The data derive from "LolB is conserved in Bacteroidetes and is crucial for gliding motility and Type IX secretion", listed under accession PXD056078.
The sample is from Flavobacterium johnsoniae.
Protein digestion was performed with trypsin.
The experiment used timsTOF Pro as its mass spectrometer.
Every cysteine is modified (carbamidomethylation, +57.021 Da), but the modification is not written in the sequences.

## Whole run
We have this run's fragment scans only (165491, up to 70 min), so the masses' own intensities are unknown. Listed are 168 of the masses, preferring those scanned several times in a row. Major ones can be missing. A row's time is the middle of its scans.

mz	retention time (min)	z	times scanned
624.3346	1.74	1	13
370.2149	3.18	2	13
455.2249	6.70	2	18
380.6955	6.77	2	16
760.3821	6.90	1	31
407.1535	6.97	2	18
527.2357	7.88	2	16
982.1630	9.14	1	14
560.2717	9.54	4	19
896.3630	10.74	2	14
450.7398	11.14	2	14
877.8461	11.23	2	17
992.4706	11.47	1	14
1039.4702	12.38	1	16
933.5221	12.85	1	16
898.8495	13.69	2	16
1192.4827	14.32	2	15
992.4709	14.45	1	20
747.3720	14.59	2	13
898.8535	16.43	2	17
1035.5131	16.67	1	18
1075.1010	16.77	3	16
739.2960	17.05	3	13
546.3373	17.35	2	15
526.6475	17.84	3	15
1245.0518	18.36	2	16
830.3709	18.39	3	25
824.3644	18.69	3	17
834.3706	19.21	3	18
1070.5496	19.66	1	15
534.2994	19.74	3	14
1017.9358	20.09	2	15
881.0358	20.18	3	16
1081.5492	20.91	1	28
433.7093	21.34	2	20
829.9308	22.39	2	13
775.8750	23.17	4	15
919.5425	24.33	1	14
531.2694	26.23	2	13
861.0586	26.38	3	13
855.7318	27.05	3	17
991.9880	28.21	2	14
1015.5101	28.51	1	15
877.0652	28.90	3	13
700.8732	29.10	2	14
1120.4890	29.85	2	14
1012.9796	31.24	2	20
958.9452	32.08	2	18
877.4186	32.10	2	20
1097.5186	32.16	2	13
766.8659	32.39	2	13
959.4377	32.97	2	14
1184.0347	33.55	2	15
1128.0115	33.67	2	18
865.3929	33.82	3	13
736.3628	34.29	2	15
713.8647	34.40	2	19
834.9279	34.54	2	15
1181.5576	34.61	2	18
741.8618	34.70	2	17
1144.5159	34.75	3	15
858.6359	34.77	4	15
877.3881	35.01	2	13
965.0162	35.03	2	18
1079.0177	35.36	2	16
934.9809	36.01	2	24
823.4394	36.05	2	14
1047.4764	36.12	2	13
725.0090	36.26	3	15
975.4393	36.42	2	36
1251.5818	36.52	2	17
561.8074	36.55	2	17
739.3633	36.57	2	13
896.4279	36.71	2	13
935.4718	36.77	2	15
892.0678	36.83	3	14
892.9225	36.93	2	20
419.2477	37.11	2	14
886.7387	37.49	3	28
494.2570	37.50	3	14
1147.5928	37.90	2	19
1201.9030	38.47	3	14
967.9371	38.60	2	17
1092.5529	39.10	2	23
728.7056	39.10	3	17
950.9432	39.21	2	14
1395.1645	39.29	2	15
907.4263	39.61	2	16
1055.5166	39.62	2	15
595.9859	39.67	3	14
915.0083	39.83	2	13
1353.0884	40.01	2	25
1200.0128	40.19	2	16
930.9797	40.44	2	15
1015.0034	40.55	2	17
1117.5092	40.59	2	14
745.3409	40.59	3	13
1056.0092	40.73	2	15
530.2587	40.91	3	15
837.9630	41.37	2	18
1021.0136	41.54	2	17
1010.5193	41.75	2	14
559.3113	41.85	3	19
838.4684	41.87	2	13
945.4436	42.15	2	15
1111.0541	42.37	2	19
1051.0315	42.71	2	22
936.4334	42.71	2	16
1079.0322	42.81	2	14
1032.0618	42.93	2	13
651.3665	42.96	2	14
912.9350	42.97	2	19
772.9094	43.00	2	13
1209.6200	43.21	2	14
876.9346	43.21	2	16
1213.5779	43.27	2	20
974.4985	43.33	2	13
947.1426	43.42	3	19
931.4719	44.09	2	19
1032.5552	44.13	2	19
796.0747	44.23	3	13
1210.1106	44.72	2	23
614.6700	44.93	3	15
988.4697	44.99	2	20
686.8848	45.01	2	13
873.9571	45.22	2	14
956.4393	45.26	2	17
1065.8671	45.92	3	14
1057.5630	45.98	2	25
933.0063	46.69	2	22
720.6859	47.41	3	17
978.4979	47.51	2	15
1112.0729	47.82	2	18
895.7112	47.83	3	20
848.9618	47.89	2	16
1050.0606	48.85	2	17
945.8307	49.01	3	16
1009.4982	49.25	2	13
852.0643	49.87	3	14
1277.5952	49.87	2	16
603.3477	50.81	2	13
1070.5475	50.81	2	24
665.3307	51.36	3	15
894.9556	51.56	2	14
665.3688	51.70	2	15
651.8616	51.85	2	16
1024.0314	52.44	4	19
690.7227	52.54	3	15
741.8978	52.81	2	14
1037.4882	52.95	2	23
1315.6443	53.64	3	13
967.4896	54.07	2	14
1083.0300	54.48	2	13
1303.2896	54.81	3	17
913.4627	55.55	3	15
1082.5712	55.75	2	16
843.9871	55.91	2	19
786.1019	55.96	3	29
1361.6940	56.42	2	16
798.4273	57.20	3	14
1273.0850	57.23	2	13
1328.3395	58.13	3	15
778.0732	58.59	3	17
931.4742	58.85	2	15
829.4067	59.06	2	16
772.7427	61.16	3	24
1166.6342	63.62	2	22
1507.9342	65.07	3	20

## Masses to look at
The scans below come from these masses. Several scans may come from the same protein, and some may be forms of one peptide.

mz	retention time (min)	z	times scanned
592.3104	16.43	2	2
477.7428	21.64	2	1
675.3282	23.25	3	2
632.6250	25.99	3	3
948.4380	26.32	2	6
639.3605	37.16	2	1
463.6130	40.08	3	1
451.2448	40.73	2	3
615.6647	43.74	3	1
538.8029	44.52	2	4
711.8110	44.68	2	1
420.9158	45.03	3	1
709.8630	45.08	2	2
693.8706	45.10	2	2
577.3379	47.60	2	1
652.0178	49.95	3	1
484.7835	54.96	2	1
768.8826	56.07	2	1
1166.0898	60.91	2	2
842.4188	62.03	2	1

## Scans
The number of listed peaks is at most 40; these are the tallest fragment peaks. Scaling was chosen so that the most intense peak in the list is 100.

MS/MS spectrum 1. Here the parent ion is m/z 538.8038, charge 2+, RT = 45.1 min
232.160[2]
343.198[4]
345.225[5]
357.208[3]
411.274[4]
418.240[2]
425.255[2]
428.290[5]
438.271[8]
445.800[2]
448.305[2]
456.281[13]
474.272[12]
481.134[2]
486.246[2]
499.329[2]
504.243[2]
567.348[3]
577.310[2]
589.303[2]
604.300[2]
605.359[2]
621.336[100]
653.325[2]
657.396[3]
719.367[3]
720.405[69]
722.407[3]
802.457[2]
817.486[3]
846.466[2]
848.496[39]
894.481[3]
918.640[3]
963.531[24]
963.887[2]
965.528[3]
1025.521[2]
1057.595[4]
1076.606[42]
Putative IDs: {"LDKVFELGR": 0.90}
Source protein: GTP cyclohydrolase (SAMN05444388_105167, A0A1M5NY42)
Ion assignments:
- 345.23: y3
- 474.27: y4
- 621.34: y5
- 720.41: y6
- 848.50: y7
- 963.53: y8
- 357.21: b3
- 456.28: b4
- 604.30: y5-NH3
- 438.27: b4-H2O
- 428.29: a4
- 1076.61: prec
- 343.20: internal DKV

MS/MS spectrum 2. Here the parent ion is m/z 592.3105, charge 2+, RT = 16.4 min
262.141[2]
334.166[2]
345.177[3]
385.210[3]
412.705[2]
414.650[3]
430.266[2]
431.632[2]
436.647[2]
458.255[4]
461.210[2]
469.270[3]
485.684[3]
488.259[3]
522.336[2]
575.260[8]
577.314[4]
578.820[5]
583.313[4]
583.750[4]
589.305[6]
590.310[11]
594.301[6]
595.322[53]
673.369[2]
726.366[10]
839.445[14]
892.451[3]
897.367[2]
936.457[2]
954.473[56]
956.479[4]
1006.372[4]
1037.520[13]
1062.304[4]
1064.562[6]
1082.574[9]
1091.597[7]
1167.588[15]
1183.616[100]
Putative IDs: {"TKDIMPHVDK": 0.99}
Source protein: GTP cyclohydrolase (SAMN05444388_105167, A0A1M5NY42)
Ion assignments:
- 262.14: y2
- 595.32: y5
- 726.37: y6
- 839.45: y7
- 954.47: y8
- 1082.57: y9
- 345.18: b3
- 458.26: b4
- 589.31: b5
- 1037.52: b9
- 577.31: y5-H2O
- 936.46: y8-H2O
- 1064.56: y9-H2O
- 430.27: a4
- 583.31: prec-H2O^2+
- 1183.62: prec
- 488.26: internal KDIM

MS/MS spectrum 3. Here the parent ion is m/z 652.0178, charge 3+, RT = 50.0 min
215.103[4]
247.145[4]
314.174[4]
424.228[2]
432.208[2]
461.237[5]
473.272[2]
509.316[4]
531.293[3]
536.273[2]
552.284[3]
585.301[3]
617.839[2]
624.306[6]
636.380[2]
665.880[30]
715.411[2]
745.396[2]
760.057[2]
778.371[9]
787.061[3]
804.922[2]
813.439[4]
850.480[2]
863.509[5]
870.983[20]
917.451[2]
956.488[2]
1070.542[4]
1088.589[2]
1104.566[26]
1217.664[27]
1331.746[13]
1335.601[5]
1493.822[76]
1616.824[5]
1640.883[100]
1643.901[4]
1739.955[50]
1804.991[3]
Putative IDs: {"DVVFYLIGIRPEYQNK": 0.99}
Source protein: GTP cyclohydrolase (SAMN05444388_105167, A0A1M5NY42)
Ion assignments:
- 552.28: y4
- 778.37: y6
- 1104.57: y9
- 1217.66: y10
- 665.88: y11^2+
- 1493.82: y12
- 1640.88: y13
- 1739.96: y14
- 215.10: b2
- 314.17: b3
- 461.24: b4
- 624.31: b5
- 850.48: b7
- 917.45: y7-NH3
- 247.15: internal VF
- 424.23: internal FYL

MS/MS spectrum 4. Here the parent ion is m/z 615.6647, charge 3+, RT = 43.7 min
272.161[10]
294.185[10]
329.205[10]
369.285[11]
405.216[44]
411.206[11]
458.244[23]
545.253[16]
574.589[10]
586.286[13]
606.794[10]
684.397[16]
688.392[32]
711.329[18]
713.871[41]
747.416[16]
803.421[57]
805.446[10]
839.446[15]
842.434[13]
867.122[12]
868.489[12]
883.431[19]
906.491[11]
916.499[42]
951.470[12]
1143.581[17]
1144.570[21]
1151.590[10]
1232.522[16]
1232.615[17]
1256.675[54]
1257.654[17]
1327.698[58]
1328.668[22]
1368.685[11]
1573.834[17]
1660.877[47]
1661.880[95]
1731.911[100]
Putative IDs: {"LASFVAISDVQKEYFK": 0.99}
Source protein: GTP cyclohydrolase (SAMN05444388_105167, A0A1M5NY42)
Ion assignments:
- 294.19: y2
- 586.29: y4
- 842.43: y6
- 1143.58: y9
- 1256.68: y10
- 1327.70: y11
- 713.87: y12^2+
- 1573.83: y13
- 1660.88: y14
- 1731.91: y15
- 272.16: b3
- 684.40: b7-H2O
- 405.22: internal ASFV

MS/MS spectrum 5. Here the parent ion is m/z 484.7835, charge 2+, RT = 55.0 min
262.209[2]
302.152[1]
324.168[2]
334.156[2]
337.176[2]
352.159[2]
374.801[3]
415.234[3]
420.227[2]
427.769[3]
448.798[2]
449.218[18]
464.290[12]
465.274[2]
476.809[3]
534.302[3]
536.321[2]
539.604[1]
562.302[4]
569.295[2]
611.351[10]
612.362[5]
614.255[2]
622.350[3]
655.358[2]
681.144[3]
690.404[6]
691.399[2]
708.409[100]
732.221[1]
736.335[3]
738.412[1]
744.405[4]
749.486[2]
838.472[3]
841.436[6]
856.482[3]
Putative IDs: {"LFPFGFLK": 0.99}
Source protein: GTP cyclohydrolase (SAMN05444388_105167, A0A1M5NY42)
Ion assignments:
- 464.29: y4
- 611.35: y5
- 708.41: y6
- 562.30: b5
- 302.15: internal PFG
- 449.22: internal FPFG

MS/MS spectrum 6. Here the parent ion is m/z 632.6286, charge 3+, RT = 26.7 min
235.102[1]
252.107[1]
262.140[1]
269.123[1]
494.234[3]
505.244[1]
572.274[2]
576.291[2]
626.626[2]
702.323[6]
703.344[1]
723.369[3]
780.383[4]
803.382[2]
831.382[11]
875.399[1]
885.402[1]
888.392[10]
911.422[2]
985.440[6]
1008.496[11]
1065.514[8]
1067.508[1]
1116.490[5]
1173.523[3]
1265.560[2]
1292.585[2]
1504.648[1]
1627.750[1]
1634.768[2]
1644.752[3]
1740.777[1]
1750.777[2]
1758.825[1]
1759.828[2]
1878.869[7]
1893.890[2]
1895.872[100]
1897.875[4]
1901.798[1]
Putative IDs: {"HNLEHAEGPMGFSNLDK": 0.99}
Source protein: GTP cyclohydrolase (SAMN05444388_105167, A0A1M5NY42)
Ion assignments:
- 262.14: y2
- 576.29: y5
- 723.37: y6
- 780.38: y7
- 911.42: y8
- 1008.50: y9
- 1065.51: y10
- 1265.56: y12
- 1644.75: y15
- 1758.83: y16
- 252.11: b2
- 494.23: b4
- 702.32: b6
- 831.38: b7
- 888.39: b8
- 985.44: b9
- 1116.49: b10
- 1173.52: b11
- 1634.77: b15
- 875.40: b16^2+
- 1627.75: y15-NH3
- 1740.78: y16-H2O
- 1504.65: b14-NH3
- 803.38: a7
- 626.63: prec-H2O^3+
- 1895.87: prec
- 1759.83: y16 13C

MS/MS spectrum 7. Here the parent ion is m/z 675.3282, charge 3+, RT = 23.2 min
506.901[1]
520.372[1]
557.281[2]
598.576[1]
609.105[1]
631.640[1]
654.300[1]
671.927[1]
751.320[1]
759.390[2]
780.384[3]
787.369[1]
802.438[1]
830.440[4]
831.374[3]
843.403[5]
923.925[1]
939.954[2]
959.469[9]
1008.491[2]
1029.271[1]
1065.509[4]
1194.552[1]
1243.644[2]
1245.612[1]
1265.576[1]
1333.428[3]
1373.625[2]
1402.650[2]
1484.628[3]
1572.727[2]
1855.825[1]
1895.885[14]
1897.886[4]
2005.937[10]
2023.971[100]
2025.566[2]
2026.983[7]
Compared with scan 6, the neutral mass is about 128.10 Da heavier. The peaks in common include that scan's y7, y9, y10 and y12. Moved by the same mass: that scan's b6 to 830.44 (b7 here), b7 to 959.47 (b8 here).
Putative IDs: {"KHNLEHAEGPMGFSNLDK": 0.90}
Source protein: GTP cyclohydrolase (SAMN05444388_105167, A0A1M5NY42)
Ion assignments:
- 780.38: y7
- 1008.49: y9
- 1065.51: y10
- 1194.55: y11
- 1265.58: y12
- 1402.65: y13
- 1895.89: y17
- 759.39: b6
- 830.44: b7
- 959.47: b8
- 557.28: b10^2+
- 802.44: a7
- 2023.97: prec

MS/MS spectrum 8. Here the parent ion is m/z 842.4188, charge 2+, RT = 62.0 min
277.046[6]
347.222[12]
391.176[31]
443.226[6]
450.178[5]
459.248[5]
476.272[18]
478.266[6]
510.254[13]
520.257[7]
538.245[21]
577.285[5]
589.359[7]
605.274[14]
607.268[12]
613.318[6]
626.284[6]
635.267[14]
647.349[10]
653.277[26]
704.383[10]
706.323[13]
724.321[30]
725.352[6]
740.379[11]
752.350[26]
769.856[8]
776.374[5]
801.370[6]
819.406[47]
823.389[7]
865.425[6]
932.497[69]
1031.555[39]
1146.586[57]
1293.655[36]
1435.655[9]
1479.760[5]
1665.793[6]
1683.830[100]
Putative IDs: {"FGWFDVIDDIEVTK": 0.99}
Source protein: GTP cyclohydrolase (SAMN05444388_105167, A0A1M5NY42)
Ion assignments:
- 347.22: y3
- 476.27: y4
- 589.36: y5
- 704.38: y6
- 819.41: y7
- 932.50: y8
- 1031.56: y9
- 1146.59: y10
- 1293.66: y11
- 1479.76: y12
- 740.38: y12^2+
- 391.18: b3
- 538.25: b4
- 653.28: b5
- 752.35: b6
- 865.43: b7
- 459.25: y4-NH3
- 635.27: b5-H2O
- 510.25: a4
- 1683.83: prec

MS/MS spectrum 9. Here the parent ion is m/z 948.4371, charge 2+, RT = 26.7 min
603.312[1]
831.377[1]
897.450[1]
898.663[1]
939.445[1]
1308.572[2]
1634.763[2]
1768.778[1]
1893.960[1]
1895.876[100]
Putative IDs: {"HNLEHAEGPMGFSNLDK": 0.60, "anything else": 0.40}
Source protein: GTP cyclohydrolase (SAMN05444388_105167, A0A1M5NY42), if the peptide is right
Ion assignments:
- 831.38: b7
- 1634.76: b15
- 939.45: prec-H2O^2+
- 1895.88: prec

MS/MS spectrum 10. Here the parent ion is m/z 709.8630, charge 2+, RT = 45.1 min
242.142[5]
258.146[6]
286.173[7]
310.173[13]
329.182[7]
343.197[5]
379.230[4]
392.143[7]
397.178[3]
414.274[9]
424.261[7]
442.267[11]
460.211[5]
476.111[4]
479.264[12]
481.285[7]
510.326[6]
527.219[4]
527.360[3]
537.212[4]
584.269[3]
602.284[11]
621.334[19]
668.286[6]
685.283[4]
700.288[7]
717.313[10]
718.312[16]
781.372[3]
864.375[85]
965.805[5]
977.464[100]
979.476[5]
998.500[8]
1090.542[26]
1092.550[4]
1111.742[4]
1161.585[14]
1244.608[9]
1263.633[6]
Putative IDs: {"GVTAIIFDEYYK": 0.99}
Source protein: GTP cyclohydrolase (SAMN05444388_105167, A0A1M5NY42)
Ion assignments:
- 310.17: y2
- 602.28: y4
- 717.31: y5
- 864.38: y6
- 977.46: y7
- 1090.54: y8
- 1161.59: y9
- 258.15: b3
- 329.18: b4
- 442.27: b5
- 584.27: y4-H2O
- 700.29: y5-NH3
- 1244.61: y10-H2O
- 424.26: b5-H2O
- 414.27: a5
- 392.14: internal FDE

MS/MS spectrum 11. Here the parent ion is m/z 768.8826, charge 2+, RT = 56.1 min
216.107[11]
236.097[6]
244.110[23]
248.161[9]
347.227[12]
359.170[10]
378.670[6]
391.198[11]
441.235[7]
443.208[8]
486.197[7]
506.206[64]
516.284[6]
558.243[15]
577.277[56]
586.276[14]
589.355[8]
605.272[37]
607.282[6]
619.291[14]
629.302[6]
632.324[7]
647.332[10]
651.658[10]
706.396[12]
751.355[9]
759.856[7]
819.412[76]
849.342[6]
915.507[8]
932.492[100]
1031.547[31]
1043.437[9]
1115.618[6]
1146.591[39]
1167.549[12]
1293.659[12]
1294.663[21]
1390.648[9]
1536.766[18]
Against scan 8, the neutral mass is about 147.07 Da lighter. The peaks in common include scan 8's y3, y5, y7, y8, y10 and y11. Moved by the same mass: that scan's b3 to 244.11 (b2 here), b5 to 506.21 (b4 here), b6 to 605.27 (b5 here).
Putative IDs: {"GWFDVIDDIEVTK": 0.99}
Source protein: GTP cyclohydrolase (SAMN05444388_105167, A0A1M5NY42)
Ion assignments:
- 248.16: y2
- 347.23: y3
- 589.36: y5
- 819.41: y7
- 932.49: y8
- 516.28: y9^2+
- 1146.59: y10
- 1293.66: y11
- 647.33: y11^2+
- 244.11: b2
- 506.21: b4
- 605.27: b5
- 1390.65: b12
- 577.28: a5
- 1536.77: prec

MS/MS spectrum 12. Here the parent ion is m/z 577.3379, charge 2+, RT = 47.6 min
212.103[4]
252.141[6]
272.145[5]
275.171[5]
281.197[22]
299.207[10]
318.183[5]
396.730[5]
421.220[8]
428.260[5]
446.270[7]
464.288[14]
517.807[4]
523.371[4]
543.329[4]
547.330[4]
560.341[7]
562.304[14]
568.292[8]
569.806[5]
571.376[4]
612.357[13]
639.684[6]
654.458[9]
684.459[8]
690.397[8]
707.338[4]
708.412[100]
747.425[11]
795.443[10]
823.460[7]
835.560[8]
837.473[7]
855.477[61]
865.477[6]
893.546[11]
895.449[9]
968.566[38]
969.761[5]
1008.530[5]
Compared with scan 5, the neutral mass is about 185.11 Da heavier. Recurring here: scan 5's y4 and y6. Shifted by that mass: that scan's b5 to 747.43 (b7 here).
Putative IDs: {"GKLFPFGFLK": 0.99}
Source protein: GTP cyclohydrolase (SAMN05444388_105167, A0A1M5NY42)
Ion assignments:
- 464.29: y4
- 708.41: y6
- 855.48: y7
- 968.57: y8
- 299.21: b3
- 446.27: b4
- 543.33: b5
- 690.40: b6
- 747.43: b7
- 281.20: b3-H2O
- 428.26: b4-H2O
- 318.18: internal GFL
- 562.30: internal PFGFL

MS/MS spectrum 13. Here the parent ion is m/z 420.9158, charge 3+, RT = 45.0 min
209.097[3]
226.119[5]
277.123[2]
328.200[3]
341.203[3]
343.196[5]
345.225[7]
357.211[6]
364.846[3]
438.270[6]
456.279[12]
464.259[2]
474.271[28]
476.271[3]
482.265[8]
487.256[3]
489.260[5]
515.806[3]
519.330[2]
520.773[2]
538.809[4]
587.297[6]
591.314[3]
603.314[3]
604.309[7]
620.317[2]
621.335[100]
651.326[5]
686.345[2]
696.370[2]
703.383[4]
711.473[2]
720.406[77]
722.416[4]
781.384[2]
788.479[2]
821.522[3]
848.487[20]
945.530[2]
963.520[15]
Against scan 1, the neutral mass is about 184.13 Da heavier. Recurring here: scan 1's y3, y4, y5, y6, y7 and y8.
Putative IDs: {"ALLDKVFELGR": 0.99}
Source protein: GTP cyclohydrolase (SAMN05444388_105167, A0A1M5NY42)
Ion assignments:
- 345.23: y3
- 474.27: y4
- 621.34: y5
- 720.41: y6
- 848.49: y7
- 963.52: y8
- 482.27: y8^2+
- 538.81: y9^2+
- 328.20: y3-NH3
- 603.31: y5-H2O
- 604.31: y5-NH3
- 703.38: y6-NH3
- 945.53: y8-H2O
- 343.20: internal DKV
- 357.21: internal LDK
- 456.28: internal LDKV

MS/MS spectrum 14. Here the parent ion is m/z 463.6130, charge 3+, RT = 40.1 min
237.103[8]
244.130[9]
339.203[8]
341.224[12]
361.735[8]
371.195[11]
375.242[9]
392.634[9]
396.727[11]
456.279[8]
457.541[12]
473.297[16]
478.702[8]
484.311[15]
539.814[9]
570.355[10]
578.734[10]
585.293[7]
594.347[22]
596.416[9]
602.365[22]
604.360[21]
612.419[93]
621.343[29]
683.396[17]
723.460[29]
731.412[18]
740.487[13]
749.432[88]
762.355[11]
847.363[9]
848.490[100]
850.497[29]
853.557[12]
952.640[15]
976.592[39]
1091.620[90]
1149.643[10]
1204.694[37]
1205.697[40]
Relative to scan 13, this peptide measures about 128.09 Da heavier. Moved by the same mass: that scan's y4 to 602.37 (y5 here), y5 to 749.43 (y6 here), y6 to 848.49 (y7 here), y7 to 976.59 (y8 here), y8 to 1091.62 (y9 here).
Putative IDs: {"ALLDKVFELGRK": 0.99}
Source protein: GTP cyclohydrolase (SAMN05444388_105167, A0A1M5NY42)
Ion assignments:
- 602.37: y5
- 749.43: y6
- 848.49: y7
- 976.59: y8
- 1091.62: y9
- 1204.69: y10
- 731.41: y6-H2O
- 594.35: y10-NH3^2+
- 244.13: internal DK
- 456.28: internal LDKV
- 1205.70: y10 13C

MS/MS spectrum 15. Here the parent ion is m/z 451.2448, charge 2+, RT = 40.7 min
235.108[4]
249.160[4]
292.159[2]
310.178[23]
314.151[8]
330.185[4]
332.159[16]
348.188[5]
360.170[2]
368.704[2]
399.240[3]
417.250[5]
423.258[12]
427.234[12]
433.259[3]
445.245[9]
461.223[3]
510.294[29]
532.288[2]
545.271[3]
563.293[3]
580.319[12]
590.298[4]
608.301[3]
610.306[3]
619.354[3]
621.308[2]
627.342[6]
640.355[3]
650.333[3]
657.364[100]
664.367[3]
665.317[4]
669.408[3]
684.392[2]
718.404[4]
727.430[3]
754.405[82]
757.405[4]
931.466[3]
Putative IDs: {"FPFSLYK": 0.99}
Source protein: GTP cyclohydrolase (SAMN05444388_105167, A0A1M5NY42)
Ion assignments:
- 310.18: y2
- 423.26: y3
- 510.29: y4
- 657.36: y5
- 754.41: y6
- 368.70: y6-H2O^2+
- 461.22: b4-H2O
- 235.11: internal FS
- 314.15: internal PFS-H2O
- 332.16: internal PFS
- 445.25: internal PFSL

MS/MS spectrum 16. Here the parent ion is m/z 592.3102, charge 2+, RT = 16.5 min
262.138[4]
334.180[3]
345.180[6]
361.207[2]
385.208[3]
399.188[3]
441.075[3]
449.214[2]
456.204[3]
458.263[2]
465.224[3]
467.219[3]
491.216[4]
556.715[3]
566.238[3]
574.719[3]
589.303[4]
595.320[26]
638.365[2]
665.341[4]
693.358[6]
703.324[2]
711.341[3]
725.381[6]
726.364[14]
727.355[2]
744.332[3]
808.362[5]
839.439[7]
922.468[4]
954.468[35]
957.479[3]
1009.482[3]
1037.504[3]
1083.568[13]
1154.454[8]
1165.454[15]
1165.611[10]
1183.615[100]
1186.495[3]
The same precursor as scan 2 and at about the same time. The peaks in common include scan 2's b4, b5, b9, y2, y5, y6, y7 and y8.
Putative IDs: {"TKDIMPHVDK": 0.99}
Source protein: GTP cyclohydrolase (SAMN05444388_105167, A0A1M5NY42)
Ion assignments:
- 262.14: y2
- 361.21: y3
- 595.32: y5
- 726.36: y6
- 839.44: y7
- 954.47: y8
- 345.18: b3
- 458.26: b4
- 589.30: b5
- 922.47: b8
- 1037.50: b9
- 1183.62: prec
- 449.21: internal PHVD
- 465.22: internal MPHV

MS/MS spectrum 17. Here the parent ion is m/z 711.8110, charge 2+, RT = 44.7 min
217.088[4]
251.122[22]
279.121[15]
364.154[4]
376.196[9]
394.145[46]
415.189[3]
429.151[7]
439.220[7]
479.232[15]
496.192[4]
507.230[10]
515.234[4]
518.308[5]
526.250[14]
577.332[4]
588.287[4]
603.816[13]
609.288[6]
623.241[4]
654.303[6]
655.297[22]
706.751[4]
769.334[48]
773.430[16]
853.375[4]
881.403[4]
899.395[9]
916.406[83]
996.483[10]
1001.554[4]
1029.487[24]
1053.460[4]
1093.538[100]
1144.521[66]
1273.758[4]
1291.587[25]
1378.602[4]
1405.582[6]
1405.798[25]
Putative IDs: {"MFDLFNESYEK": 0.99}
Source protein: GTP cyclohydrolase (SAMN05444388_105167, A0A1M5NY42)
Ion assignments:
- 439.22: y3
- 526.25: y4
- 655.30: y5
- 769.33: y6
- 916.41: y7
- 1029.49: y8
- 1144.52: y9
- 1291.59: y10
- 279.12: b2
- 394.15: b3
- 507.23: b4
- 654.30: b5
- 251.12: a2
- 479.23: a4

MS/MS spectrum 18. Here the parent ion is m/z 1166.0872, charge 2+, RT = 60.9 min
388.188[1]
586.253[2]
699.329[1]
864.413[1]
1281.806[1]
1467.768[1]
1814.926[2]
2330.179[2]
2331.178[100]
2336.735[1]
Putative IDs: {"[Gln->pyro-Glu]-QYIESIFPFSNVKPEFFQK": 0.60, "anything else": 0.40}
Source protein: GTP cyclohydrolase (SAMN05444388_105167, A0A1M5NY42), if the peptide is right
Ion assignments:
- 1467.77: y12
- 1814.93: y15
- 388.19: b3
- 864.41: b7
- 586.25: b5-H2O
- 699.33: b6-H2O
- 2331.18: prec

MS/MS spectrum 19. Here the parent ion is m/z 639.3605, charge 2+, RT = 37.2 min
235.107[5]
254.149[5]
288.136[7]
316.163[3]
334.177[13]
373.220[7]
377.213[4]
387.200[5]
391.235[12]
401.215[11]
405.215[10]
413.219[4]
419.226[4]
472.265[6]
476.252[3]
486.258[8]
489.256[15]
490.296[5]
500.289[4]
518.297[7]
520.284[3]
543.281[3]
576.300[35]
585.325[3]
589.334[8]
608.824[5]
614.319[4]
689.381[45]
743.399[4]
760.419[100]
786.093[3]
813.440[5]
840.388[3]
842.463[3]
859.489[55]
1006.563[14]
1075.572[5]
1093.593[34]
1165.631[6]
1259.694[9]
Relative to scan 4, the neutral mass is about 567.27 Da lighter. Shifted by that mass: that scan's y11 to 760.42 (y7 here), y13 to 1006.56 (y9 here), y14 to 1093.59 (y10 here).
Putative IDs: {"LASFVAISDVQK": 0.99}
Source protein: GTP cyclohydrolase (SAMN05444388_105167, A0A1M5NY42)
Ion assignments:
- 576.30: y5
- 689.38: y6
- 760.42: y7
- 859.49: y8
- 1006.56: y9
- 1093.59: y10
- 419.23: b4
- 518.30: b5
- 589.33: b6
- 743.40: y7-NH3
- 842.46: y8-NH3
- 1075.57: y10-H2O
- 254.15: b3-H2O
- 401.22: b4-H2O
- 500.29: b5-H2O
- 391.24: a4
- 235.11: internal SF
- 316.16: internal SFV-H2O
- 334.18: internal SFV
- 405.22: internal ASFV

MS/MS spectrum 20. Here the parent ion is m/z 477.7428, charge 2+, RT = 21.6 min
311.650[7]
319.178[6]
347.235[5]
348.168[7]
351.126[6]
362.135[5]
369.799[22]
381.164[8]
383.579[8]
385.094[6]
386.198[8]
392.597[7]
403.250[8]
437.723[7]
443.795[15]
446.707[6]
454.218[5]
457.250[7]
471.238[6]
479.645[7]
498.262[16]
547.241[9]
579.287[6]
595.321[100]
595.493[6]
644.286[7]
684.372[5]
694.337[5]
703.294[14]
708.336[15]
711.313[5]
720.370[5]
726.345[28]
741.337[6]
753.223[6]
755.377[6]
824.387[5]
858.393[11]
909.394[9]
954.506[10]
Putative IDs: {"DIMPHVDK": 0.85, "anything else": 0.15}
Source protein: GTP cyclohydrolase (SAMN05444388_105167, A0A1M5NY42)
Ion assignments:
- 498.26: y4
- 595.32: y5
- 708.34: y6-H2O

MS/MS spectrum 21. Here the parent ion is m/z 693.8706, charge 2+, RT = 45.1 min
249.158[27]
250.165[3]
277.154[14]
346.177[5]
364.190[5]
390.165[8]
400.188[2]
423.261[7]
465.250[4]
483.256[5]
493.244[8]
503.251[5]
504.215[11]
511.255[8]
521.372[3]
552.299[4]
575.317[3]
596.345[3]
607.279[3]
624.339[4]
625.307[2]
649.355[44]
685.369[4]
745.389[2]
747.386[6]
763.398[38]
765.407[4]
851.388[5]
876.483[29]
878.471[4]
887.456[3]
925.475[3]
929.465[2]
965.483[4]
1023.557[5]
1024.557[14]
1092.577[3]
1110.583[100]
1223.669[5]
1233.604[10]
Putative IDs: {"YISFINPEYIK": 0.99}
Source protein: GTP cyclohydrolase (SAMN05444388_105167, A0A1M5NY42)
Ion assignments:
- 423.26: y3
- 552.30: y4
- 649.36: y5
- 763.40: y6
- 876.48: y7
- 1023.56: y8
- 1110.58: y9
- 1223.67: y10
- 277.15: b2
- 364.19: b3
- 511.26: b4
- 624.34: b5
- 745.39: y6-H2O
- 1092.58: y9-H2O
- 346.18: b3-H2O
- 493.24: b4-H2O
- 249.16: a2
- 596.35: a5
- 390.17: internal PEY
- 503.25: internal PEYI

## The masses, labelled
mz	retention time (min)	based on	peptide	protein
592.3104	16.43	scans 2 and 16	TKDIMPHVDK	GTP cyclohydrolase (A0A1M5NY42)
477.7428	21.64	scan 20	DIMPHVDK	GTP cyclohydrolase (A0A1M5NY42)
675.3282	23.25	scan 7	KHNLEHAEGPMGFSNLDK	GTP cyclohydrolase (A0A1M5NY42)
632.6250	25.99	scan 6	HNLEHAEGPMGFSNLDK	GTP cyclohydrolase (A0A1M5NY42)
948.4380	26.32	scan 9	HNLEHAEGPMGFSNLDK (uncertain)	GTP cyclohydrolase (A0A1M5NY42), if the peptide is right
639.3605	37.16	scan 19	LASFVAISDVQK	GTP cyclohydrolase (A0A1M5NY42)
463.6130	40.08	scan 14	ALLDKVFELGRK	GTP cyclohydrolase (A0A1M5NY42)
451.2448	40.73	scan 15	FPFSLYK	GTP cyclohydrolase (A0A1M5NY42)
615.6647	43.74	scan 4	LASFVAISDVQKEYFK	GTP cyclohydrolase (A0A1M5NY42)
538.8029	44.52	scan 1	LDKVFELGR	GTP cyclohydrolase (A0A1M5NY42)
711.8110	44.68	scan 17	MFDLFNESYEK	GTP cyclohydrolase (A0A1M5NY42)
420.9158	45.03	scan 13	ALLDKVFELGR	GTP cyclohydrolase (A0A1M5NY42)
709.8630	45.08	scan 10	GVTAIIFDEYYK	GTP cyclohydrolase (A0A1M5NY42)
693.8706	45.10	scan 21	YISFINPEYIK	GTP cyclohydrolase (A0A1M5NY42)
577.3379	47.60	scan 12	GKLFPFGFLK	GTP cyclohydrolase (A0A1M5NY42)
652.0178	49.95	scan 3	DVVFYLIGIRPEYQNK	GTP cyclohydrolase (A0A1M5NY42)
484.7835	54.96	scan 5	LFPFGFLK	GTP cyclohydrolase (A0A1M5NY42)
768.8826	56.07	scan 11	GWFDVIDDIEVTK	GTP cyclohydrolase (A0A1M5NY42)
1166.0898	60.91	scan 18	[Gln->pyro-Glu]-QYIESIFPFSNVKPEFFQK (uncertain)	GTP cyclohydrolase (A0A1M5NY42), if the peptide is right
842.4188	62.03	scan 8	FGWFDVIDDIEVTK	GTP cyclohydrolase (A0A1M5NY42)

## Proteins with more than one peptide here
- Scans 1, 2, 3, 4, 5, 6, 7, 8, 10, 11, 12, 13, 14, 15, 16, 17, 19, 20 and 21: 18 peptides of GTP cyclohydrolase (SAMN05444388_105167, A0A1M5NY42). These scans cover residues 19-25, 89-131, 205-241, 244-254, 282-291 and 301-328 of its 372 residues. Scans 9 and 18 may belong here too.